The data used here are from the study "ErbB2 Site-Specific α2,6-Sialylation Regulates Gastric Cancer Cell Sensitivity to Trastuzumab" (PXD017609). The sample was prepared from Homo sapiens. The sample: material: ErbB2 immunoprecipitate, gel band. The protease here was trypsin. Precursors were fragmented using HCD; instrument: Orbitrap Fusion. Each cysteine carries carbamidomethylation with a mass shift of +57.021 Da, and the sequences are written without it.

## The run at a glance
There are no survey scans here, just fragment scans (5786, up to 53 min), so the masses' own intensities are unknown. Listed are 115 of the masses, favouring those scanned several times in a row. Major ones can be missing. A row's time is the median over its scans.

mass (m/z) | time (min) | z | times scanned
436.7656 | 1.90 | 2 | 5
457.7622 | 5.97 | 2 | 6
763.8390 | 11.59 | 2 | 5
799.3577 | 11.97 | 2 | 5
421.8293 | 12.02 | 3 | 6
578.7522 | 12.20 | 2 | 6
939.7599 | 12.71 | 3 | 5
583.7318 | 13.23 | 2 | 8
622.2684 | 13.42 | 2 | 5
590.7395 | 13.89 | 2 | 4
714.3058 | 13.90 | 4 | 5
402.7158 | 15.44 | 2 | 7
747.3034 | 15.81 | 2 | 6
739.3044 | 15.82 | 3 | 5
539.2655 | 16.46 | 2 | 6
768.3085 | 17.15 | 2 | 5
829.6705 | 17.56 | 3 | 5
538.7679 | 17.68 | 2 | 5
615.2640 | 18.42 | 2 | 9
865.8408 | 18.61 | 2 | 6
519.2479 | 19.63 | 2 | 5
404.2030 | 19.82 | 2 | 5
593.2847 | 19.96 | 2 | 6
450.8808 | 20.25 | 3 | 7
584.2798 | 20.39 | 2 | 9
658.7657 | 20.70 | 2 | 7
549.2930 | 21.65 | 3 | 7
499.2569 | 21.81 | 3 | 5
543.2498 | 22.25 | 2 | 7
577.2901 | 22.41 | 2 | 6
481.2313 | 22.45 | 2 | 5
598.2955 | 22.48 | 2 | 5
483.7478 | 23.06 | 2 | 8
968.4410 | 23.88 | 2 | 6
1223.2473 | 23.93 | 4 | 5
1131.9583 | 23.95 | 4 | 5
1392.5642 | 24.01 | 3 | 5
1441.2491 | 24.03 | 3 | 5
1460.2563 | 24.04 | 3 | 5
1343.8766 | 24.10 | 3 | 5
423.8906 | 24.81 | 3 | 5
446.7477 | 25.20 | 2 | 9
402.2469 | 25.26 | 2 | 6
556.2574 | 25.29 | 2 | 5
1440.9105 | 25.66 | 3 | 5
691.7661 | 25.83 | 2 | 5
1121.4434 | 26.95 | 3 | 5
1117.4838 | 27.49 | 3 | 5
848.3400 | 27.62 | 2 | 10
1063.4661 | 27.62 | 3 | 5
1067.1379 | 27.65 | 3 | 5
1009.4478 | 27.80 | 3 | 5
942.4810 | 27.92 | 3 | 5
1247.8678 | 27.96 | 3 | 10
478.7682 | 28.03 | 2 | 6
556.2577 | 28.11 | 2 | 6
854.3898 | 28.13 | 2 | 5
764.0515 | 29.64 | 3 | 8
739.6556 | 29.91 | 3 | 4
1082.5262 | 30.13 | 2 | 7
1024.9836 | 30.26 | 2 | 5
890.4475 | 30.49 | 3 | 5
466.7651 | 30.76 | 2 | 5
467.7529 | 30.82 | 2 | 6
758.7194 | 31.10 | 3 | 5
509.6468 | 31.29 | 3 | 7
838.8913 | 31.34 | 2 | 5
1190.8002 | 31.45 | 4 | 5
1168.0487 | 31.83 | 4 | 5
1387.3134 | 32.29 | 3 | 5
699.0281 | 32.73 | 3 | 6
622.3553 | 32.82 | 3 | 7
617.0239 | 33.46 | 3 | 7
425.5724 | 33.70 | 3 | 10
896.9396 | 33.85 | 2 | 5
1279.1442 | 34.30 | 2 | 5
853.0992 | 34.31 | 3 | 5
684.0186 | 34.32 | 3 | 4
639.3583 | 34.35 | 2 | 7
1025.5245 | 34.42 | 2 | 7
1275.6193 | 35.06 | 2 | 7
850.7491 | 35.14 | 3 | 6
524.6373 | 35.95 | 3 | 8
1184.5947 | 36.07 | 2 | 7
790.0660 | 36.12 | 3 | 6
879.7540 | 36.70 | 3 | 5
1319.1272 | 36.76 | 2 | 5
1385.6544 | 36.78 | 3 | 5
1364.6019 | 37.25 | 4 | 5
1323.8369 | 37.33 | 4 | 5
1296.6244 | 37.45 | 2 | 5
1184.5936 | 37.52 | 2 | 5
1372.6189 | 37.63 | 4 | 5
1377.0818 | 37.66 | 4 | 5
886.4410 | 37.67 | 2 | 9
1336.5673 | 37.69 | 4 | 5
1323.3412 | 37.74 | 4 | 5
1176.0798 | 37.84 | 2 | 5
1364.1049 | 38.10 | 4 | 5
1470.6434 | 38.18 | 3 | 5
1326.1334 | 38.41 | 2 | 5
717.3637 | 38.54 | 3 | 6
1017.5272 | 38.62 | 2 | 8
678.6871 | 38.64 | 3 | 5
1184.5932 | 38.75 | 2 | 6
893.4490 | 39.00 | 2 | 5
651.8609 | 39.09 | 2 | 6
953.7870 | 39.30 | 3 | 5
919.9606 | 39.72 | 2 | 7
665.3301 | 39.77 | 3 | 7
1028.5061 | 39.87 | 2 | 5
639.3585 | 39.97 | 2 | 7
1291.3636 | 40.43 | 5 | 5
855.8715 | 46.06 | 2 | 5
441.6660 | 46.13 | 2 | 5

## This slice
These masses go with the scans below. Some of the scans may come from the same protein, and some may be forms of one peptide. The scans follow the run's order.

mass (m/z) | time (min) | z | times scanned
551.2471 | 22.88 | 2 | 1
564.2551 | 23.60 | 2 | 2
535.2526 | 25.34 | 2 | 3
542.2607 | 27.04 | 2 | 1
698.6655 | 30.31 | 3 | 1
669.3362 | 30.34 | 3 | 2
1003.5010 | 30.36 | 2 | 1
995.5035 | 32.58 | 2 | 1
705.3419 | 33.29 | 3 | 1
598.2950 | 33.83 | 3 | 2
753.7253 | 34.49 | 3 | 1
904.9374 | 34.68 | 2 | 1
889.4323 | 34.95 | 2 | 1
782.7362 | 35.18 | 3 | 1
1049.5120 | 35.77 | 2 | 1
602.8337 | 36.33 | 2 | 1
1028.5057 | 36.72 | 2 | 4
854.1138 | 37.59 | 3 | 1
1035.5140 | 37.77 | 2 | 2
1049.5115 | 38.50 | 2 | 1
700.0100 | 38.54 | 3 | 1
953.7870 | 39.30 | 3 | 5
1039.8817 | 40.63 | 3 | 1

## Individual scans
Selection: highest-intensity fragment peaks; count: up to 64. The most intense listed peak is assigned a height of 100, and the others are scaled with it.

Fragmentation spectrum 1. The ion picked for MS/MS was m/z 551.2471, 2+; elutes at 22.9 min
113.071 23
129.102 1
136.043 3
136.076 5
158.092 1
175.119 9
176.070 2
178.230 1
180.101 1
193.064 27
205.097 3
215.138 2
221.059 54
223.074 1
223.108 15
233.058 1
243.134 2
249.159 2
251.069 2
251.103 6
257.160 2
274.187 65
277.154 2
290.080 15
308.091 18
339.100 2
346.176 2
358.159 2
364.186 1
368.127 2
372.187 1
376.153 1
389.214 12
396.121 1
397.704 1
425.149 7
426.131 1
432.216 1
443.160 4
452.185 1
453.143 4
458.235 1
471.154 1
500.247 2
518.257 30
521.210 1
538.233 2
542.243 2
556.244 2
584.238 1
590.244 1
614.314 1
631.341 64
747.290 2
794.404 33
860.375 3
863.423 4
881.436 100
Explained peaks: imm(Y) 136.076, y(1)-NH3 158.092, y(1) 175.119, a(2) 193.064, int LE-CO 215.138, b(2) 221.059, int M[+31.9898]S-CO 223.074, int SY-CO 223.108, int M[+31.9898]S-H2O 233.058, int LE 243.134, int YL-CO 249.159, int M[+31.9898]S 251.069, int SY 251.103, y(2)-NH3 257.160, y(2) 274.187, int YL 277.154, b(3)-H2O 290.080, b(3) 308.091, int SYL-H2O 346.176, int LED 358.159, int SYL 364.186, y(3)-NH3 372.187, y(3) 389.214, y(6) 2+ 397.704, y(7)-H2O 2+ 432.216, a(4) 443.160, b(4)-H2O 453.143, b(4) 471.154, y(4)-H2O 500.247, y(4) 518.257, precursor-H2O 2+ 542.243, a(5) 556.244, b(5) 584.238, y(5)-NH3 614.314, y(5) 631.341, y(6) 794.404, y(7)-H2O 863.423, y(7) 881.436
Best hit: GM[+31.9898]SYLEDVR
ID confidence: 90%
Source protein: Receptor tyrosine-protein kinase erbB-2 (ERBB2, P04626)

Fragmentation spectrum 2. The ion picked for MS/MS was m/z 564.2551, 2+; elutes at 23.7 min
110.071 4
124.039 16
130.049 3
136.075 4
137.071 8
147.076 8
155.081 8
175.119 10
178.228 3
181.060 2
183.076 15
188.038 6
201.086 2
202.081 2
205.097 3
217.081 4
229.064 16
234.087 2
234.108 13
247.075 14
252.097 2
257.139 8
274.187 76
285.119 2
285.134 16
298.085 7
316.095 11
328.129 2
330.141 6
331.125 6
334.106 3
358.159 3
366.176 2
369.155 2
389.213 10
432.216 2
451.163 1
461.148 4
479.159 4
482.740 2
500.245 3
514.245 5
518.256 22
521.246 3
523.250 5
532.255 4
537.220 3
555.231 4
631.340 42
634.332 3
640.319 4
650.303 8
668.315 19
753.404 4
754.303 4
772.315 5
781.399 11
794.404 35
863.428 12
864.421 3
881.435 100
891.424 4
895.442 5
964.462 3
Compared with scan 1, this peptide measures about 26.02 Da heavier. The peaks in common include scan 1's y(1), y(2), y(3), y(4), y(5), y(6) and y(7). Shifted by that mass: scan 1's b(2) to 247.075, b(3) to 334.106.
Explained peaks: imm(Y) 136.075, y(1) 175.119, b(2)-CH4SO 183.076, b(2)-H2O 229.064, b(2) 247.075, y(2) 274.187, b(3)-H2O 316.095, b(3) 334.106, int LED 358.159, y(3) 389.213, y(7)-H2O 2+ 432.216, b(4)-H2O 479.159, y(4)-H2O 500.245, y(4) 518.256, precursor-CH4SO 2+ 532.255, y(5) 631.340, y(6) 794.404, y(7)-H2O 863.428, y(7) 881.435
Best hit: [+42.0106]-GM[+15.9949]SYLEDVR
ID confidence: 85%
Source protein: Receptor tyrosine-protein kinase erbB-2 (ERBB2, P04626)

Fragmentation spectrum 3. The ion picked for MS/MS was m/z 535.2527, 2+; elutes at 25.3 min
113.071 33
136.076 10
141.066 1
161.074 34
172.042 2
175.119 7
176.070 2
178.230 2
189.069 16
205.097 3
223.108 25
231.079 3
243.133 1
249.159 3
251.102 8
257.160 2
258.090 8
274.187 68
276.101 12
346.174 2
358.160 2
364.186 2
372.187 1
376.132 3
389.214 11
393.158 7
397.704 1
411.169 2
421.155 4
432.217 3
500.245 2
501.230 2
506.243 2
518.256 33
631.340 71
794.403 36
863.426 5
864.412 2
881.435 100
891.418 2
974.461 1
Relative to scan 1, the neutral mass is about 31.99 Da lighter. Recurring here: that scan's y(1), y(2), y(3), y(4), y(5), y(6), y(6) 2+ and y(7). Shifted by that mass: that scan's b(2) to 189.069, b(3) to 276.101.
Explained peaks: imm(Y) 136.076, a(2) 161.074, y(1) 175.119, b(2) 189.069, int SY-CO 223.108, int LE 243.133, int SY 251.102, y(2)-NH3 257.160, b(3)-H2O 258.090, y(2) 274.187, b(3) 276.101, int SYL-H2O 346.174, int LED 358.160, int SYL 364.186, y(3)-NH3 372.187, y(3) 389.214, y(6) 2+ 397.704, b(4)-H2O 421.155, y(7)-H2O 2+ 432.217, y(4)-H2O 500.245, y(4)-NH3 501.230, y(4) 518.256, y(5) 631.340, y(6) 794.403, y(7)-H2O 863.426, y(7)-NH3 864.412, y(7) 881.435
Best hit: GMSYLEDVR
ID confidence: 99%
Source protein: Receptor tyrosine-protein kinase erbB-2 (ERBB2, P04626)

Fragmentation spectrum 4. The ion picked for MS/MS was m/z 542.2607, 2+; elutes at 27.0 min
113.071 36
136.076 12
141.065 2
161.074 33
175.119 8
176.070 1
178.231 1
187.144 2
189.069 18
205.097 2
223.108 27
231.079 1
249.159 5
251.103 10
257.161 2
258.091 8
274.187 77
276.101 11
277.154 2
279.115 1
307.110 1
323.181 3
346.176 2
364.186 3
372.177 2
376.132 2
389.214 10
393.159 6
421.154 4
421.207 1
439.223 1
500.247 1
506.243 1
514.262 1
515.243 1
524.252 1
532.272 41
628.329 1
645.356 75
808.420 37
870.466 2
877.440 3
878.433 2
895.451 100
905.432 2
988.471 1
Compared with scan 3, this peptide measures about 14.02 Da heavier. Recurring here: that scan's b(2), b(3), y(1), y(2) and y(3). Moved by the same mass: scan 3's y(4) to 532.272, y(5) to 645.356, y(6) to 808.420, y(7) to 895.451.
Explained peaks: imm(Y) 136.076, a(2) 161.074, y(1) 175.119, b(2) 189.069, int SY-CO 223.108, int YL-CO 249.159, int SY 251.103, y(2)-NH3 257.161, b(3)-H2O 258.091, y(2) 274.187, b(3) 276.101, int YL 277.154, y(5) 2+ 323.181, int SYL-H2O 346.176, int SYL 364.186, int LE[+14.0157]D 372.177, y(3) 389.214, b(4)-H2O 421.154, y(7)-H2O 2+ 439.223, y(4)-H2O 514.262, y(4)-NH3 515.243, y(4) 532.272, y(5)-NH3 628.329, y(5) 645.356, y(6) 808.420, y(7)-H2O 877.440, y(7)-NH3 878.433, y(7) 895.451
Best hit: GMSYLE[+14.0157]DVR
ID confidence: 90%
Source protein: Receptor tyrosine-protein kinase erbB-2 (ERBB2, P04626)

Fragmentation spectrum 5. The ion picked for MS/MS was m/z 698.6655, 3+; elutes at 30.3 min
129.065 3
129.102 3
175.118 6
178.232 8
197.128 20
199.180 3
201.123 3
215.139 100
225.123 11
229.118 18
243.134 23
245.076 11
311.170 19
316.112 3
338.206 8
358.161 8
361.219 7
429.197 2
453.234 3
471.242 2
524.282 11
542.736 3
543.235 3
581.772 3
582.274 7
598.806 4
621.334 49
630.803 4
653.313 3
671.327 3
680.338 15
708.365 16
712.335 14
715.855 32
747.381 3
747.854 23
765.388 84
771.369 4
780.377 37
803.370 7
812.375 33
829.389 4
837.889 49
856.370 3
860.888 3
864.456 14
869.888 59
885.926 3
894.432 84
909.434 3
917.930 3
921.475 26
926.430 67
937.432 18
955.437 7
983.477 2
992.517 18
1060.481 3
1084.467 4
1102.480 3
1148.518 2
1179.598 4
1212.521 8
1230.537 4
Explained peaks: no ion series assigned
Best hit: no peptide assigned

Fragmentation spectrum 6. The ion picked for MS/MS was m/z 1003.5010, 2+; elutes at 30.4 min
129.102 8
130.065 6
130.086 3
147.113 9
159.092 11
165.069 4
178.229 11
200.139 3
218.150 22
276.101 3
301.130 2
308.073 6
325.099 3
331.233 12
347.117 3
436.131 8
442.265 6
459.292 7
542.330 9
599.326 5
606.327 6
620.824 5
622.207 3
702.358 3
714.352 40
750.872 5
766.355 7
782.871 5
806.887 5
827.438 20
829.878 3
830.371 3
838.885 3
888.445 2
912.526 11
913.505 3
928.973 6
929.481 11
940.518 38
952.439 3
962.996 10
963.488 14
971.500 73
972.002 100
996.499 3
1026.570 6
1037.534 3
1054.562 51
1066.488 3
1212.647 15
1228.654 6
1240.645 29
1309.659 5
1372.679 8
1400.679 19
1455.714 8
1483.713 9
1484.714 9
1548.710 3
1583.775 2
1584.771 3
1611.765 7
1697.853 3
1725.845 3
Explained peaks: y(1)-H2O 129.102, y(1)-NH3 130.086, y(1) 147.113, imm(W) 159.092, y(2)-H2O 200.139, y(2) 218.150, int M[+15.9949]Q 276.101, int NW 301.130, int CM[+15.9949] 308.073, y(3) 331.233, int WC 347.117, int CM[+15.9949]Q 436.131, y(4)-NH3 442.265, y(4) 459.292, y(5)-CH4SO 542.330, b(6) 599.326, y(5) 606.327, b(11) 2+ 620.824, int WCM[+15.9949]Q 622.207, y(6)-CH4SO 702.358, b(7) 714.352, y(6) 766.355, b(8) 827.438, b(14)-NH3 2+ 829.878, y(7)-CH4SO 888.445, a(9) 912.526, b(9) 940.518, y(7) 952.439, precursor-CH4SO 2+ 971.500, precursor-CH4SO 2+ M+1 972.002, a(10) 1026.570, b(10)-NH3 1037.534, b(10) 1054.562, y(8) 1066.488, a(11) 1212.647, y(10)-CH4SO 1228.654, b(11) 1240.645, a(12) 1372.679, b(12) 1400.679, b(13)-CH4SO 1483.713, b(13)-CH4SO M+1 1484.714, b(14)-CH4SO 1611.765
Best hit: GRLGSQDLLNWCM[+15.9949]QIAK
ID confidence: 99%
Source protein: Receptor tyrosine-protein kinase erbB-2 (ERBB2, P04626)

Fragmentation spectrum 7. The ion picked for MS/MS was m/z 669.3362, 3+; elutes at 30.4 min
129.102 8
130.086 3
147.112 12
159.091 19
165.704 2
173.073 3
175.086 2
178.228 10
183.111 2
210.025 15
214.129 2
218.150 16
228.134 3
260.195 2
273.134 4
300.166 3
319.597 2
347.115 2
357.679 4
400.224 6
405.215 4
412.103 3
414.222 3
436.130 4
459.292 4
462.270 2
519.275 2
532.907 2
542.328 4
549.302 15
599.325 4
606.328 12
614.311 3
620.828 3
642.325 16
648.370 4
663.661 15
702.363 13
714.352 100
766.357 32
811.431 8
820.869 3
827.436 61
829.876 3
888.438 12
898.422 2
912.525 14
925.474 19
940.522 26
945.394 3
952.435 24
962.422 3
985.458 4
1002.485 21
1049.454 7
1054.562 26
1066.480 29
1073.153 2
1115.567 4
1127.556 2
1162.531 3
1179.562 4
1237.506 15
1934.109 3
Same neutral mass as scan 6, in a different charge state and at about the same time. Shared peaks include that scan's b(11) 2+, y(1), y(2), y(4), y(5), y(6), y(7) and y(8).
Explained peaks: y(1)-H2O 129.102, y(1)-NH3 130.086, y(1) 147.112, imm(W) 159.091, b(2) 214.129, y(2) 218.150, int LN 228.134, b(6) 2+ 300.166, int WC 347.115, b(7) 2+ 357.679, b(8)-H2O 2+ 405.215, b(8) 2+ 414.222, int CM[+15.9949]Q 436.130, y(4) 459.292, b(10)-NH3 2+ 519.275, y(5)-CH4SO 542.328, b(6) 599.325, y(5) 606.328, b(11) 2+ 620.828, precursor-NH3 3+ 663.661, y(6)-CH4SO 702.363, b(7) 714.352, y(6) 766.357, b(8) 827.436, b(14)-NH3 2+ 829.876, y(7)-CH4SO 888.438, a(9) 912.525, b(9) 940.522, y(7) 952.435, y(8)-CH4SO 1002.485, y(8)-NH3 1049.454, b(10) 1054.562, y(8) 1066.480, y(9)-CH4SO 1115.567, y(9)-NH3 1162.531, y(9) 1179.562
Best hit: GRLGSQDLLNWCM[+15.9949]QIAK
ID confidence: 99%
Source protein: Receptor tyrosine-protein kinase erbB-2 (ERBB2, P04626)

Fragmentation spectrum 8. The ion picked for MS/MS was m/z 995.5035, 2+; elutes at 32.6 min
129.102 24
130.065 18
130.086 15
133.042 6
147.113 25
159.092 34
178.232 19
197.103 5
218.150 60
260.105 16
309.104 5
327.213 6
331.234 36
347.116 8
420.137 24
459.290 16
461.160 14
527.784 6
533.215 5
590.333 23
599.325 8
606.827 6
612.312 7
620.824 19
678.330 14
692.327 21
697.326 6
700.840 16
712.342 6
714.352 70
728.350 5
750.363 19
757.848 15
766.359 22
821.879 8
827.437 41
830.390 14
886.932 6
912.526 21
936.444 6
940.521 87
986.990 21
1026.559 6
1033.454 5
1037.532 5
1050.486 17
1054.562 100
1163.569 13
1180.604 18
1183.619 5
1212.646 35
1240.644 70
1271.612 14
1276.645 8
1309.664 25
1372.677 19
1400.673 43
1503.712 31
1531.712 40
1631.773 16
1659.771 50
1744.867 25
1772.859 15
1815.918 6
Relative to scan 7, this peptide measures about 15.99 Da lighter. The peaks in common include scan 7's b(7), b(8), b(9), b(10), b(11) 2+, y(1), y(2) and y(4). Moved by the same mass: that scan's y(5) to 590.333, y(6) to 750.363, y(7) to 936.444, y(8) to 1050.486, y(9) to 1163.569.
Explained peaks: y(1)-H2O 129.102, y(1)-NH3 130.086, imm(C(cam)) 133.042, y(1) 147.113, imm(W) 159.092, b(2)-NH3 197.103, y(2) 218.150, int MQ 260.105, b(3) 327.213, y(3) 331.234, int WC 347.116, int CMQ 420.137, y(4) 459.290, int NWC 461.160, b(10) 2+ 527.784, y(5) 590.333, b(6) 599.325, b(11)-NH3 2+ 612.312, b(11) 2+ 620.824, b(12)-NH3 2+ 692.327, b(7)-NH3 697.326, b(12) 2+ 700.840, b(7) 714.352, y(6) 750.363, b(13)-NH3 2+ 757.848, b(13) 2+ 766.359, b(14)-NH3 2+ 821.879, b(8) 827.437, b(14) 2+ 830.390, b(15) 2+ 886.932, a(9) 912.526, y(7) 936.444, b(9) 940.521, precursor-NH3 2+ 986.990, y(8)-NH3 1033.454, b(10)-NH3 1037.532, y(8) 1050.486, b(10) 1054.562, y(9) 1163.569, a(11) 1212.646, b(11) 1240.644, y(10) 1276.645, a(12) 1372.677, b(12) 1400.673, a(13) 1503.712, b(13) 1531.712, a(14) 1631.773, b(14) 1659.771, a(15) 1744.867, b(15) 1772.859
Best hit: GRLGSQDLLNWCMQIAK
ID confidence: 99%
Source protein: Receptor tyrosine-protein kinase erbB-2 (ERBB2, P04626)

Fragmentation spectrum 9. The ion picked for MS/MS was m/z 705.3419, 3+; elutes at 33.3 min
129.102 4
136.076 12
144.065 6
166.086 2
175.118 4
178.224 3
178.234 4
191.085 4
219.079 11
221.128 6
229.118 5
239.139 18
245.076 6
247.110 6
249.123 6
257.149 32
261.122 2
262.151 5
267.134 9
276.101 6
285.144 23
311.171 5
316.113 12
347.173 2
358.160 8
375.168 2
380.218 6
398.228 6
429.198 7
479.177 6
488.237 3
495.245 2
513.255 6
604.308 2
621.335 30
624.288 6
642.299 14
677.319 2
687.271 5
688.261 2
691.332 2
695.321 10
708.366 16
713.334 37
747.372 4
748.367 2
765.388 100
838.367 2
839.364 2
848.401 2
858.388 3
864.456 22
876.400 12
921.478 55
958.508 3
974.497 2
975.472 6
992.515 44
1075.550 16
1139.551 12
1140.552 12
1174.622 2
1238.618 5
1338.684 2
Explained peaks: imm(Y) 136.076, a(1) 144.065, y(1) 175.118, int M[+15.9949]A-CO 191.085, int M[+15.9949]A 219.079, int LD 229.118, int DE 245.076, int VM[+15.9949] 247.110, a(2) 257.149, int PY 261.122, y(2) 262.151, b(2)-H2O 267.134, int M[+15.9949]AG 276.101, b(2) 285.144, y(5) 2+ 311.171, int DEA 316.113, int LDE 358.160, int VM[+15.9949]AG 375.168, b(3)-H2O 380.218, b(3) 398.228, int LDEA 429.198, int DEAY 479.177, b(4)-H2O 495.245, b(4) 513.255, y(5)-NH3 604.308, y(5) 621.335, b(5)-H2O 624.288, b(5) 642.299, b(6)-H2O 695.321, y(6) 708.366, b(6) 713.334, y(7)-H2O 747.372, y(7)-NH3 748.367, y(7) 765.388, a(7) 848.401, b(7)-H2O 858.388, y(8) 864.456, b(7) 876.400, y(9) 921.478, y(10)-H2O 974.497, b(8) 975.472, y(10) 992.515, y(11)-CH4SO 1075.550, y(11) 1139.551, y(11) M+1 1140.552, y(12)-CH4SO 1174.622, y(12) 1238.618
Best hit: [+42.0106]-EILDEAYVM[+15.9949]AGVGSPYVSR
ID confidence: 80%
Source protein: Receptor tyrosine-protein kinase erbB-2 (ERBB2, P04626), if the peptide is right

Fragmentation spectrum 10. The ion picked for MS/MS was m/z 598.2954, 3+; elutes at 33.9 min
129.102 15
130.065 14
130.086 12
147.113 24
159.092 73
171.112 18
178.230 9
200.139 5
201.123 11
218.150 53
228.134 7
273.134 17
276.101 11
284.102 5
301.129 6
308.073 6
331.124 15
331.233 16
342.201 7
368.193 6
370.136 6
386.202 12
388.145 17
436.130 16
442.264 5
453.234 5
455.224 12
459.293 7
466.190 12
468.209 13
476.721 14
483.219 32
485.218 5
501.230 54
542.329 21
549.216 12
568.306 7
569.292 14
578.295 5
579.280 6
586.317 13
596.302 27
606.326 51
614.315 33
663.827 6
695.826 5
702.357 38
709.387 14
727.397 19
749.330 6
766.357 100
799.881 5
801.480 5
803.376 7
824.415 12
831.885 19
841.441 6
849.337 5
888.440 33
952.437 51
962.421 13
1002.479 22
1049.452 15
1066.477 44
Relative to scan 7, this peptide measures about 213.12 Da lighter. Shared peaks include that scan's y(1), y(2), y(4), y(5), y(6), y(7) and y(8). Shifted by that mass: scan 7's b(6) to 386.202 (b(4) here), b(7) to 501.230 (b(5) here), b(8) to 614.315 (b(6) here), b(9) to 727.397 (b(7) here), b(10) to 841.441 (b(8) here).
Explained peaks: y(1)-H2O 129.102, y(1)-NH3 130.086, y(1) 147.113, imm(W) 159.092, b(2) 171.112, y(2)-H2O 200.139, y(2)-NH3 201.123, y(2) 218.150, int LN 228.134, int NW-CO 273.134, int M[+15.9949]Q 276.101, int NW 301.129, int CM[+15.9949] 308.073, int SQD 331.124, y(3) 331.233, int DLL 342.201, b(4)-H2O 368.193, b(4) 386.202, int GSQD 388.145, int CM[+15.9949]Q 436.130, y(4)-NH3 442.264, y(4) 459.293, y(7)-NH3 2+ 468.209, y(7) 2+ 476.721, b(5)-H2O 483.219, b(5) 501.230, y(5)-CH4SO 542.329, int CM[+15.9949]QI 549.216, a(6) 586.317, b(6)-H2O 596.302, y(5) 606.326, b(6) 614.315, y(11)-NH3 2+ 695.826, y(6)-CH4SO 702.357, b(7)-H2O 709.387, b(7) 727.397, y(6)-NH3 749.330, y(6) 766.357, y(13)-NH3 2+ 803.376, b(8)-NH3 824.415, y(14)-NH3 2+ 831.885, b(8) 841.441, y(7)-CH4SO 888.440, y(7) 952.437, y(8)-CH4SO 1002.479, y(8)-NH3 1049.452, y(8) 1066.477
Best hit: LGSQDLLNWCM[+15.9949]QIAK
ID confidence: 99%
Source protein: Receptor tyrosine-protein kinase erbB-2 (ERBB2, P04626)

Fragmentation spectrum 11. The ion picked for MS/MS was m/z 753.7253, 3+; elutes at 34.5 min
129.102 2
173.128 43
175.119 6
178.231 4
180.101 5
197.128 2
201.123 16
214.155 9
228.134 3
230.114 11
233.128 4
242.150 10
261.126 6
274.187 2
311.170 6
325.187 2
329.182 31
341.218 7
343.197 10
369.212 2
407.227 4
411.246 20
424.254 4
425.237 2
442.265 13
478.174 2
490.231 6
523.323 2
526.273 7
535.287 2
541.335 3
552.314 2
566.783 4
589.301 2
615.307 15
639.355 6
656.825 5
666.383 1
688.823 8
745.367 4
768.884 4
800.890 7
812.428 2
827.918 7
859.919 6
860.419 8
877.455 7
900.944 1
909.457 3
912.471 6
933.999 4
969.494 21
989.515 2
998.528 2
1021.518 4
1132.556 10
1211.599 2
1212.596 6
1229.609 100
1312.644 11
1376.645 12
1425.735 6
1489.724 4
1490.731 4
Explained peaks: a(2) 173.128, y(1) 175.119, b(2) 201.123, int QL-CO 214.155, int VQ 228.134, int TQ 230.114, int QL 242.150, int LM[+15.9949] 261.126, y(2) 274.187, b(3)-H2O 311.170, int TQL-H2O 325.187, b(3) 329.182, int VQL 341.218, int TQL 343.197, y(3) 411.246, b(4)-H2O 424.254, b(4)-NH3 425.237, b(4) 442.265, int PYGC 478.174, int TQLM[+15.9949] 490.231, b(5)-H2O 523.323, y(4) 526.273, b(5) 541.335, y(9) 2+ 566.783, y(10) 2+ 615.307, y(5) 639.355, y(11)-CH4SO 2+ 656.825, y(11) 2+ 688.823, y(12) 2+ 745.367, y(13)-NH3 2+ 800.890, y(14)-CH4SO 2+ 827.918, y(14) 2+ 859.919, y(14) 2+ M+1 860.419, y(15)-CH4SO 2+ 877.455, y(15)-NH3 2+ 900.944, y(15) 2+ 909.457, y(7) 912.471, y(8) 969.494, y(17)-NH3 2+ 1021.518, y(9) 1132.556, y(10)-H2O 1211.599, y(10) 1229.609, y(11)-CH4SO 1312.644, y(11) 1376.645, y(12)-CH4SO 1425.735, y(12) 1489.724, y(12) M+1 1490.731
Best hit: TVQLVTQLM[+15.9949]PYGCLLDHVR
ID confidence: 99%
Source protein: Receptor tyrosine-protein kinase erbB-2 (ERBB2, P04626)

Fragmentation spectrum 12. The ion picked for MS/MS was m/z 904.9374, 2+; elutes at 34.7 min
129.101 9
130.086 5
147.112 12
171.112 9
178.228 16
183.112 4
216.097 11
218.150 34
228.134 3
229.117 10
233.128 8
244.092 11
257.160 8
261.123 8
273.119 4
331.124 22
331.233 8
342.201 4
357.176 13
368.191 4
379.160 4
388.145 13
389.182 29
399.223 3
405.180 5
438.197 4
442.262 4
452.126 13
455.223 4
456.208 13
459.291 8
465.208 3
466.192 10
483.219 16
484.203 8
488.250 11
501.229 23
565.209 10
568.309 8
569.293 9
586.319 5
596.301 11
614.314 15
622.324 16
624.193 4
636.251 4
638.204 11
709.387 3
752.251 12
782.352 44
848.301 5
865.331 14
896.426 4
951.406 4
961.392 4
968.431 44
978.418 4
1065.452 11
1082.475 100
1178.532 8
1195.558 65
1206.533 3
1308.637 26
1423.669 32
Against scan 10, this peptide measures about 16.00 Da heavier. The peaks in common include scan 10's b(2), b(5), b(6), y(1), y(2), y(3) and y(4). Moved by the same mass: scan 10's y(5) to 622.324, y(6) to 782.352, y(7) to 968.431, y(8) to 1082.475.
Explained peaks: y(1)-H2O 129.101, y(1)-NH3 130.086, y(1) 147.112, b(2) 171.112, int SQ 216.097, y(2) 218.150, int LN 228.134, int DL 229.117, int QD 244.092, int GSQ 273.119, int SQD 331.124, y(3) 331.233, int DLL 342.201, int QDL 357.176, b(4)-H2O 368.191, int GSQD 388.145, int M[+31.9898]QI 405.180, y(4)-NH3 442.262, int CM[+31.9898]Q 452.126, y(4) 459.291, b(5)-H2O 483.219, b(5)-NH3 484.203, b(5) 501.229, int CM[+31.9898]QI 565.209, a(6) 586.319, b(6)-H2O 596.301, b(6) 614.314, y(5) 622.324, int NWCM[+31.9898] 624.193, int WCM[+31.9898]Q 638.204, b(7)-H2O 709.387, y(6) 782.352, precursor-NH3 2+ 896.426, y(7)-NH3 951.406, y(7) 968.431, y(8)-NH3 1065.452, y(8) 1082.475, y(9)-NH3 1178.532, y(9) 1195.558, y(10) 1308.637, y(11) 1423.669
Best hit: LGSQDLLNWCM[+31.9898]QIAK
ID confidence: 90%
Source protein: Receptor tyrosine-protein kinase erbB-2 (ERBB2, P04626)

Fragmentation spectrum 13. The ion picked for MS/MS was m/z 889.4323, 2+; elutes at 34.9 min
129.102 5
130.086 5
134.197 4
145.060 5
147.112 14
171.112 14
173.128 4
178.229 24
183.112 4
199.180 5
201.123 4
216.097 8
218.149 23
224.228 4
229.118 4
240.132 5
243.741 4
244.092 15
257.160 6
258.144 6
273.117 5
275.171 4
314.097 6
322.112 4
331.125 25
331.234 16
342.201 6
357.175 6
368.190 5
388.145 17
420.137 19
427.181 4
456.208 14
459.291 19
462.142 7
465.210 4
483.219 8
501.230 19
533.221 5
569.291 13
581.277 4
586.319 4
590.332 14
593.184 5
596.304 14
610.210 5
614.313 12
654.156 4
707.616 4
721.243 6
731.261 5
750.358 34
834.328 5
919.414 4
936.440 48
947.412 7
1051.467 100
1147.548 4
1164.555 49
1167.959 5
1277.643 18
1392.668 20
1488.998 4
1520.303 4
Against scan 10, this peptide measures about 15.01 Da lighter. The peaks in common include that scan's b(2), b(5), b(6), y(1), y(2), y(3) and y(4). Moved by the same mass: that scan's y(8) to 1051.467.
Explained peaks: y(1)-H2O 129.102, y(1)-NH3 130.086, int GS 145.060, y(1) 147.112, b(2) 171.112, y(2)-NH3 201.123, int SQ 216.097, y(2) 218.149, int DL 229.118, b(3)-H2O 240.132, int QD 244.092, b(3) 258.144, int GSQ 273.117, int SQD 331.125, y(3) 331.234, int DLL 342.201, int QDL 357.175, b(4)-H2O 368.190, int GSQD 388.145, int CMQ 420.137, y(4) 459.291, int N[+0.9840]WC 462.142, b(5)-H2O 483.219, b(5) 501.230, int CMQI 533.221, a(6) 586.319, y(5) 590.332, int N[+0.9840]WCM 593.184, b(6)-H2O 596.304, b(6) 614.313, y(6) 750.358, y(7)-NH3 919.414, y(7) 936.440, y(8) 1051.467, y(9) 1164.555, y(10) 1277.643, y(11) 1392.668
Best hit: LGSQDLLN[+0.9840]WCMQIAK
ID confidence: 99%
Source protein: Receptor tyrosine-protein kinase erbB-2 (ERBB2, P04626)

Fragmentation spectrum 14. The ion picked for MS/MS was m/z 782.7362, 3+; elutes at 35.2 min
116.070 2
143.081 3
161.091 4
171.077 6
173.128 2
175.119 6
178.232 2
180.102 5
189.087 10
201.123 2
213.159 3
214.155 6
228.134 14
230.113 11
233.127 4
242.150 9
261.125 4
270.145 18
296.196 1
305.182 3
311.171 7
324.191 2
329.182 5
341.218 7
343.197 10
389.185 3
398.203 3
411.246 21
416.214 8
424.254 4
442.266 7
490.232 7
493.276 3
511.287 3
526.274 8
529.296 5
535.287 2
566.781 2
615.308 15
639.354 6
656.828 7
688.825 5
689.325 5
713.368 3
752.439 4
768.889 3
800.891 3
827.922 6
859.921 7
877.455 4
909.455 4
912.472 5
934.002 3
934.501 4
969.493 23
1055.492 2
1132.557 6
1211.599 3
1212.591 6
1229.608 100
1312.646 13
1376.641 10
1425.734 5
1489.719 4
Compared with scan 11, the neutral mass is about 87.03 Da heavier. Recurring here: that scan's y(9) 2+, y(10), y(10) 2+, y(11), y(11) 2+, y(12), y(14) 2+ and y(15) 2+. Shifted by that mass: scan 11's b(3) to 416.214 (b(4) here), b(4) to 529.296 (b(5) here).
Explained peaks: a(2) 161.091, b(2)-H2O 171.077, int TV-CO 173.128, y(1) 175.119, b(2) 189.087, int TV 201.123, int LV 213.159, int QL-CO 214.155, int VQ 228.134, int TQ 230.113, int QL 242.150, int LM[+15.9949] 261.125, b(3)-H2O 270.145, int TVQ-H2O 311.171, int TVQ 329.182, int VQL 341.218, int TQL 343.197, int QLM[+15.9949] 389.185, b(4)-H2O 398.203, y(3) 411.246, b(4) 416.214, int TVQL 442.266, int TQLM[+15.9949] 490.232, b(5)-H2O 511.287, y(4) 526.274, b(5) 529.296, y(9) 2+ 566.781, y(10) 2+ 615.308, y(5) 639.354, y(11)-CH4SO 2+ 656.828, y(11) 2+ 688.825, y(11) 2+ M+1 689.325, y(6) 752.439, y(13)-NH3 2+ 800.891, y(14)-CH4SO 2+ 827.922, y(14) 2+ 859.921, y(15)-CH4SO 2+ 877.455, y(15) 2+ 909.455, y(7) 912.472, y(8) 969.493, y(9) 1132.557, y(10)-H2O 1211.599, y(10)-NH3 1212.591, y(10) 1229.608, y(11)-CH4SO 1312.646, y(11) 1376.641, y(12)-CH4SO 1425.734, y(12) 1489.719
Best hit: STVQLVTQLM[+15.9949]PYGCLLDHVR
ID confidence: 99%
Source protein: Receptor tyrosine-protein kinase erbB-2 (ERBB2, P04626)

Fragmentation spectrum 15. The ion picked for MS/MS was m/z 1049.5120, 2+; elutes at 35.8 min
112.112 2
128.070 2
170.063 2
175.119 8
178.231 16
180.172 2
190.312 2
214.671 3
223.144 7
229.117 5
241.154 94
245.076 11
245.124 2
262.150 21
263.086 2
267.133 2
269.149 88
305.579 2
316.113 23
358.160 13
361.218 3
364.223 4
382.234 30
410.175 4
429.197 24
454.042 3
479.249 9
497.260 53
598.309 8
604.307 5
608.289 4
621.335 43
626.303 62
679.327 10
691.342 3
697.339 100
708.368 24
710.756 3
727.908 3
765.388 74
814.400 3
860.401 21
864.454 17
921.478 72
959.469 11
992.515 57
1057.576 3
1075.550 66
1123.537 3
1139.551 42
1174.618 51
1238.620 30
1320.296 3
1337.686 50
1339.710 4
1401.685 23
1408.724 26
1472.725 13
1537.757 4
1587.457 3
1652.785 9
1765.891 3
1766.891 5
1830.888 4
Explained peaks: a(1) 128.070, y(1) 175.119, int LD 229.117, a(2) 241.154, int DE 245.076, y(2)-NH3 245.124, y(2) 262.150, b(2) 269.149, int DEA 316.113, int LDE 358.160, y(3) 361.218, b(3)-H2O 364.223, b(3) 382.234, int YVM[+15.9949] 410.175, int LDEA 429.197, b(4)-H2O 479.249, b(4) 497.260, a(5) 598.309, y(5)-NH3 604.307, b(5)-H2O 608.289, y(5) 621.335, b(5) 626.303, b(6)-H2O 679.327, y(6)-NH3 691.342, b(6) 697.339, y(6) 708.368, y(7) 765.388, b(7) 860.401, y(8) 864.454, y(9) 921.478, b(8) 959.469, y(10) 992.515, y(11)-CH4SO 1075.550, y(11) 1139.551, y(12)-CH4SO 1174.618, y(12) 1238.620, y(13)-CH4SO 1337.686, y(13) 1401.685, y(14)-CH4SO 1408.724, y(14) 1472.725, y(15)-CH4SO 1537.757, y(16)-CH4SO 1652.785
Best hit: [+26.0157]-EILDEAYVM[+15.9949]AGVGSPYVSR
ID confidence: 90%
Source protein: Receptor tyrosine-protein kinase erbB-2 (ERBB2, P04626)

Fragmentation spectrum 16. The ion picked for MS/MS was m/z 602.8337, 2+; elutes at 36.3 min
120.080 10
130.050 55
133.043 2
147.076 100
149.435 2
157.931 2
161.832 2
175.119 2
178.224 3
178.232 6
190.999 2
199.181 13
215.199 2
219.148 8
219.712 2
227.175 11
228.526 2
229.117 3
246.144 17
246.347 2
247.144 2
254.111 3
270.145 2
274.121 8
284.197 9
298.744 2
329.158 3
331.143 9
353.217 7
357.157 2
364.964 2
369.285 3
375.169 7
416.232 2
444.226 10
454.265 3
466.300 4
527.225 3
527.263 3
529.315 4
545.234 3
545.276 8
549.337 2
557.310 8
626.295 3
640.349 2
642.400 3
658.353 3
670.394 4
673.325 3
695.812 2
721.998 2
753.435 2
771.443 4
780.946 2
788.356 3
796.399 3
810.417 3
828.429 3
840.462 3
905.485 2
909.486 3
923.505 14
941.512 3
Explained peaks: y(1)-NH3 130.050, imm(C(cam)) 133.043, y(1) 147.076, a(2) 199.181, b(2) 227.175, y(2)-NH3 229.117, y(2) 246.144, int IC 274.121, b(3) 284.197, int GIC 331.143, int CLT-H2O 357.157, int CLT 375.169, int LGIC 444.226, a(5) 529.315, b(5) 557.310, a(6) 642.400, b(6) 670.394, b(7)-H2O 753.435, b(7) 771.443, b(8)-H2O 840.462, b(9)-H2O 941.512
Best hit: LLGICLTSTVQ
ID confidence: 98%
Source protein: Receptor tyrosine-protein kinase erbB-2 (ERBB2, P04626) (or a close relative)

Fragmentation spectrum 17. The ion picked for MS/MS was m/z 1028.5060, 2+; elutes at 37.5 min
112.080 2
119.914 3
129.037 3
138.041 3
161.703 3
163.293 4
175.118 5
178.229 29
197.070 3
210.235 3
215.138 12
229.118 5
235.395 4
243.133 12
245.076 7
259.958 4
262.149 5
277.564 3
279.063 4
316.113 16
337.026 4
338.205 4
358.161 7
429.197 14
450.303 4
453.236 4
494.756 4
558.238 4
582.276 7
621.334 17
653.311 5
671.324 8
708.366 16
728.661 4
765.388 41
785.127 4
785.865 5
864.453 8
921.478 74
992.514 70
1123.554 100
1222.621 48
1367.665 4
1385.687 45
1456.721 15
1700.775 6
Against scan 15, the neutral mass is about 42.01 Da lighter. Recurring here: scan 15's y(1), y(2), y(5), y(6), y(7), y(8), y(9) and y(10).
Explained peaks: y(1) 175.118, a(2) 215.138, int LD 229.118, b(2) 243.133, int DE 245.076, y(2) 262.149, int DEA 316.113, b(3)-H2O 338.205, int LDE 358.161, int LDEA 429.197, b(4)-H2O 453.236, b(5)-H2O 582.276, y(5) 621.334, b(6)-H2O 653.311, b(6) 671.324, y(6) 708.366, y(7) 765.388, y(8) 864.453, y(9) 921.478, y(10) 992.514, y(11) 1123.554, y(12) 1222.621, y(13)-H2O 1367.665, y(13) 1385.687, y(14) 1456.721
Best hit: EILDEAYVMAGVGSPYVSR
ID confidence: 99%
Source protein: Receptor tyrosine-protein kinase erbB-2 (ERBB2, P04626)

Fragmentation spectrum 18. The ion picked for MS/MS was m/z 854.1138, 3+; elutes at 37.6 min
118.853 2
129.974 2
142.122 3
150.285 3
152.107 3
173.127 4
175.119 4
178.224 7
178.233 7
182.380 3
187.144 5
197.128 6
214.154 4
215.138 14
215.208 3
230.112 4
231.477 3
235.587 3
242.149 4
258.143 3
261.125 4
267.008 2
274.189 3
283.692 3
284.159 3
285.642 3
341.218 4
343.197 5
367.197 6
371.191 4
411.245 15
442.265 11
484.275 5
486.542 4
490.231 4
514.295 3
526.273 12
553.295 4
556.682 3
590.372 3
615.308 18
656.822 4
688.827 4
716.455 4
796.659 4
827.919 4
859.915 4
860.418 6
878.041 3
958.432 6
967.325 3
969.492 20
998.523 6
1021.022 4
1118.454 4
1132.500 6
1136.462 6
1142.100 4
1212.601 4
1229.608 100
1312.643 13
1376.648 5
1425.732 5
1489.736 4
Compared with scan 14, this peptide measures about 214.13 Da heavier. Recurring here: that scan's y(4), y(8), y(10), y(10) 2+, y(11), y(11) 2+, y(12) and y(14) 2+.
Explained peaks: y(1) 175.119, a(2) 187.144, b(2)-H2O 197.128, int QL-CO 214.154, b(2) 215.138, int TQ 230.112, int QL 242.149, int LM[+15.9949] 261.125, y(2) 274.189, b(3)-H2O 284.159, int VQL 341.218, int TQL 343.197, y(3) 411.245, int TVQL 442.265, b(5)-H2O 484.275, int TQLM[+15.9949] 490.231, y(4) 526.273, y(10) 2+ 615.308, y(11)-CH4SO 2+ 656.822, y(11) 2+ 688.827, y(14)-CH4SO 2+ 827.919, y(14) 2+ 859.915, y(14) 2+ M+1 860.418, y(8) 969.492, y(17)-H2O 2+ 1021.022, y(10) 1229.608, y(11)-CH4SO 1312.643, y(11) 1376.648, y(12)-CH4SO 1425.732, y(12) 1489.736
Best hit: LTSTVQLVTQLM[+15.9949]PYGCLLDHVR
ID confidence: 90%
Source protein: Receptor tyrosine-protein kinase erbB-2 (ERBB2, P04626)

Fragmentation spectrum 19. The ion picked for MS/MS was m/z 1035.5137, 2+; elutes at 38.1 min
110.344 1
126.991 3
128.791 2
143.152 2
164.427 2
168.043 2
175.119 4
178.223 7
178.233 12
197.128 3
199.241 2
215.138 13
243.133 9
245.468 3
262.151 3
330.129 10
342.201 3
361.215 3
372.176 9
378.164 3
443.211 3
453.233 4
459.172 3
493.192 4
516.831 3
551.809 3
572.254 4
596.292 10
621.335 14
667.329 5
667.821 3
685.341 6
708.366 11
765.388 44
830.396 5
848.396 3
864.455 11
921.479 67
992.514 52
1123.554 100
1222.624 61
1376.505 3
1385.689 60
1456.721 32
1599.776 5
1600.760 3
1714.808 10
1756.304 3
Against scan 17, this peptide measures about 14.02 Da heavier. Recurring here: scan 17's y(7), y(8), y(9), y(10), y(11), y(12), y(13) and y(14). Moved by the same mass: that scan's b(6) to 685.341.
Explained peaks: y(1) 175.119, a(2) 215.138, b(2) 243.133, y(2) 262.151, int DE[+14.0157]A 330.129, int ILD 342.201, y(3) 361.215, int LDE[+14.0157] 372.176, int E[+14.0157]AY 378.164, int LDE[+14.0157]A 443.211, b(4)-H2O 453.233, int DE[+14.0157]AY 493.192, b(5)-H2O 596.292, y(5) 621.335, b(6)-H2O 667.329, b(6) 685.341, y(6) 708.366, y(7) 765.388, b(7)-H2O 830.396, b(7) 848.396, y(8) 864.455, y(9) 921.479, y(10) 992.514, y(11) 1123.554, y(12) 1222.624, y(13) 1385.689, y(14) 1456.721, y(15) 1599.776, y(16) 1714.808
Best hit: EILDE[+14.0157]AYVMAGVGSPYVSR
ID confidence: 90%
Source protein: Receptor tyrosine-protein kinase erbB-2 (ERBB2, P04626)

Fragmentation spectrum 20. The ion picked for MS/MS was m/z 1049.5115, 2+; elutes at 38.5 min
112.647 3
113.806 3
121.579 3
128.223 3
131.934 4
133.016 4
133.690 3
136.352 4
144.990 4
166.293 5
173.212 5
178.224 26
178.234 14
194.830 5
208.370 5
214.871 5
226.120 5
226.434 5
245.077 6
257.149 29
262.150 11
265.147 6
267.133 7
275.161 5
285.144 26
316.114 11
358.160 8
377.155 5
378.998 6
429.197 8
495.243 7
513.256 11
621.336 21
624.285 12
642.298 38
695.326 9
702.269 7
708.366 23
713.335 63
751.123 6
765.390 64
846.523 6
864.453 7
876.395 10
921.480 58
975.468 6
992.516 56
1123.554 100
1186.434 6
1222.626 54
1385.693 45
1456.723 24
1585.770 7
Relative to scan 17, this peptide measures about 42.01 Da heavier. Recurring here: that scan's y(7), y(8), y(9), y(10), y(11), y(12), y(13) and y(14). Shifted by that mass: that scan's b(2) to 285.144, b(6) to 713.335.
Explained peaks: int DE 245.077, a(2) 257.149, y(2) 262.150, b(2)-H2O 267.133, b(2) 285.144, int DEA 316.114, int LDE 358.160, int LDEA 429.197, b(4)-H2O 495.243, b(4) 513.256, y(5) 621.336, b(5)-H2O 624.285, b(5) 642.298, b(6)-H2O 695.326, y(6) 708.366, b(6) 713.335, y(7) 765.390, y(8) 864.453, b(7) 876.395, y(9) 921.480, b(8) 975.468, y(10) 992.516, y(11) 1123.554, y(12) 1222.626, y(13) 1385.693, y(14) 1456.723, y(15) 1585.770
Best hit: [+42.0106]-EILDEAYVMAGVGSPYVSR
ID confidence: 85%
Source protein: Receptor tyrosine-protein kinase erbB-2 (ERBB2, P04626)

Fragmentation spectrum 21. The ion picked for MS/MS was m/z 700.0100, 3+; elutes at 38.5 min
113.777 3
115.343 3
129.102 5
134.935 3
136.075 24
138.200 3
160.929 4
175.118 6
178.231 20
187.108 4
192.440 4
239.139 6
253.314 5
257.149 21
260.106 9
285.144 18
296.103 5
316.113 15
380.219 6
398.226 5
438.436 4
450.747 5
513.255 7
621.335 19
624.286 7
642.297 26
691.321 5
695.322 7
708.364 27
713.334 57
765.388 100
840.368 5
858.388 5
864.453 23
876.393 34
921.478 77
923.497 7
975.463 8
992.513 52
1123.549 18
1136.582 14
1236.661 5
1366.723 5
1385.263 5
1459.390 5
Same neutral mass as scan 20, in a different charge state and at about the same time. Recurring here: that scan's b(8), y(5), y(6), y(7), y(8), y(9), y(10) and y(11).
Explained peaks: imm(Y) 136.075, y(1) 175.118, int VS 187.108, a(2) 257.149, int MAG 260.106, b(2) 285.144, int DEA 316.113, b(3)-H2O 380.219, b(3) 398.226, b(4) 513.255, y(5) 621.335, b(5)-H2O 624.286, b(5) 642.297, b(6)-H2O 695.322, y(6) 708.364, b(6) 713.334, y(7) 765.388, b(7)-H2O 858.388, y(8) 864.453, b(7) 876.393, y(9) 921.478, b(8) 975.463, y(10) 992.513, y(11) 1123.549
Best hit: [+42.0106]-EILDEAYVMAGVGSPYVSR
ID confidence: 85%
Source protein: Receptor tyrosine-protein kinase erbB-2 (ERBB2, P04626)

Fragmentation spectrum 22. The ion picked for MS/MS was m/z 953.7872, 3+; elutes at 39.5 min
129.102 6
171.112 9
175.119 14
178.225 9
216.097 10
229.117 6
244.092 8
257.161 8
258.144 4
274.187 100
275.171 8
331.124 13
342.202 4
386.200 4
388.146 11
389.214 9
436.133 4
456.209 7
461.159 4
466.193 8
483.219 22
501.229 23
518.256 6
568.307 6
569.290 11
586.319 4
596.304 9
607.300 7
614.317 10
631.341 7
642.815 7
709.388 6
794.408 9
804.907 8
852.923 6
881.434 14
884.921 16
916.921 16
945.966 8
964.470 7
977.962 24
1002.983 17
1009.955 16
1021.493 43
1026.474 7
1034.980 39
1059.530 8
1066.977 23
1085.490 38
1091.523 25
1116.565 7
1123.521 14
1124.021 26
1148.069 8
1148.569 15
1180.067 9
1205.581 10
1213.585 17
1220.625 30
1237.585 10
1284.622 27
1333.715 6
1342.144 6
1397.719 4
Against scan 10, the neutral mass is about 1066.48 Da heavier. The peaks in common include scan 10's b(2), b(4), b(5) and b(6). Shifted by that mass, divided by the ion's charge: scan 10's y(1) to 1213.585 (y(10) here), y(2) to 1284.622 (y(11) here), y(3) to 1397.719 (y(12) here), y(7) 2+ to 1009.955 (y(16) 2+ here).
Explained peaks: b(2) 171.112, y(1) 175.119, int SQ 216.097, int DL 229.117, int QD 244.092, y(2)-NH3 257.161, b(3) 258.144, y(2) 274.187, int SQD 331.124, int DLL 342.202, b(4) 386.200, int GSQD 388.146, y(3) 389.214, int CM[+15.9949]Q 436.133, int NWC 461.159, b(5)-H2O 483.219, b(5) 501.229, y(4) 518.256, a(6) 586.319, b(6)-H2O 596.304, y(10) 2+ 607.300, b(6) 614.317, y(5) 631.341, y(11) 2+ 642.815, b(7)-H2O 709.388, y(6) 794.408, y(7) 881.434, y(15)-CH4SO 2+ 884.921, y(15) 2+ 916.921, y(8)-CH4SO 964.470, y(16)-CH4SO 2+ 977.962, y(16) 2+ 1009.955, y(9)-CH4SO 1021.493, y(17)-CH4SO 2+ 1034.980, y(17) 2+ 1066.977, y(9) 1085.490, y(18)-CH4SO 2+ 1091.523, y(18) 2+ 1123.521, y(18) 2+ M+1 1124.021, y(19)-CH4SO 2+ 1148.069, y(19)-CH4SO 2+ M+1 1148.569, y(19) 2+ 1180.067, y(20)-CH4SO 2+ 1205.581, y(10) 1213.585, y(11)-CH4SO 1220.625, y(20) 2+ 1237.585, y(11) 1284.622, y(12)-CH4SO 1333.715, y(12) 1397.719
Best hit: LGSQDLLNWCM[+15.9949]QIAKGM[+15.9949]SYLEDVR
ID confidence: 99%
Source protein: Receptor tyrosine-protein kinase erbB-2 (ERBB2, P04626)

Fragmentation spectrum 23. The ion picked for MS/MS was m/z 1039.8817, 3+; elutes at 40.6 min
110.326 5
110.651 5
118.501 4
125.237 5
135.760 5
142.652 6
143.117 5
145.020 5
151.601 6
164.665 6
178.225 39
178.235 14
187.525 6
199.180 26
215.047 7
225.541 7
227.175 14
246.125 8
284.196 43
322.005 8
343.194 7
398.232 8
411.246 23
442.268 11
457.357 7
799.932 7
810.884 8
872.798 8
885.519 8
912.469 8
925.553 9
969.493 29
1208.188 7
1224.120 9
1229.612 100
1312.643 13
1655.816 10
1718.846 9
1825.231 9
Explained peaks: a(2) 199.180, b(2) 227.175, b(3) 284.196, y(3) 411.246, int TVQL 442.268, y(7) 912.469, y(8) 969.493, y(21) 2+ 1224.120, y(10) 1229.612, y(11)-CH4SO 1312.643, y(14) 1718.846
Best hit: LLGICLTSTVQLVTQLM[+15.9949]PYGCLLDHVR selected as M+1
ID confidence: 90%
Source protein: Receptor tyrosine-protein kinase erbB-2 (ERBB2, P04626)

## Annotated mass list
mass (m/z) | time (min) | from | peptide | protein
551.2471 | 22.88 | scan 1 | GM[+31.9898]SYLEDVR | ERBB2
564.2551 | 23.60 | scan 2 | [+42.0106]-GM[+15.9949]SYLEDVR | ERBB2
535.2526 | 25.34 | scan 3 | GMSYLEDVR | ERBB2
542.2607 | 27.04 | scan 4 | GMSYLE[+14.0157]DVR | ERBB2
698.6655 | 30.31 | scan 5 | unlabelled | -
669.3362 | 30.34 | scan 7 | GRLGSQDLLNWCM[+15.9949]QIAK | ERBB2
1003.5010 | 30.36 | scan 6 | GRLGSQDLLNWCM[+15.9949]QIAK | ERBB2
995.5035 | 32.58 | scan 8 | GRLGSQDLLNWCMQIAK | ERBB2
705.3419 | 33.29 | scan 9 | [+42.0106]-EILDEAYVM[+15.9949]AGVGSPYVSR (uncertain) | ERBB2, if the peptide is right
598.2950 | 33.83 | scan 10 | LGSQDLLNWCM[+15.9949]QIAK | ERBB2
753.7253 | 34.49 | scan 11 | TVQLVTQLM[+15.9949]PYGCLLDHVR | ERBB2
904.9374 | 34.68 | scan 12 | LGSQDLLNWCM[+31.9898]QIAK | ERBB2
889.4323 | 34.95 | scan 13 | LGSQDLLN[+0.9840]WCMQIAK | ERBB2
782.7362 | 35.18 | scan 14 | STVQLVTQLM[+15.9949]PYGCLLDHVR | ERBB2
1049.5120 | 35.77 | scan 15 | [+26.0157]-EILDEAYVM[+15.9949]AGVGSPYVSR | ERBB2
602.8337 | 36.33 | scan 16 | LLGICLTSTVQ | ERBB2 (or a close relative)
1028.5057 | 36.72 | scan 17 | EILDEAYVMAGVGSPYVSR | ERBB2
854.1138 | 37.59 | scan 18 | LTSTVQLVTQLM[+15.9949]PYGCLLDHVR | ERBB2
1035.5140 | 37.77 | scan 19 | EILDE[+14.0157]AYVMAGVGSPYVSR | ERBB2
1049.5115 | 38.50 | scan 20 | [+42.0106]-EILDEAYVMAGVGSPYVSR | ERBB2
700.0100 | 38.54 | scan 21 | [+42.0106]-EILDEAYVMAGVGSPYVSR | ERBB2
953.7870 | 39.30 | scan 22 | LGSQDLLNWCM[+15.9949]QIAKGM[+15.9949]SYLEDVR | ERBB2
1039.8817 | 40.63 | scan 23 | LLGICLTSTVQLVTQLM[+15.9949]PYGCLLDHVR selected as M+1 | ERBB2

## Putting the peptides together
- Scans 1, 2, 3, 4, 6, 7, 8, 10, 11, 12, 13, 14, 15, 16, 17, 18, 19, 20, 21, 22 and 23: 10 peptides of Receptor tyrosine-protein kinase erbB-2 (ERBB2, P04626). These scans cover residues 766-811 and 815-840 of its 1255 residues. 1 of the peptides could also come from a close relative. Scan 9 may belong here too.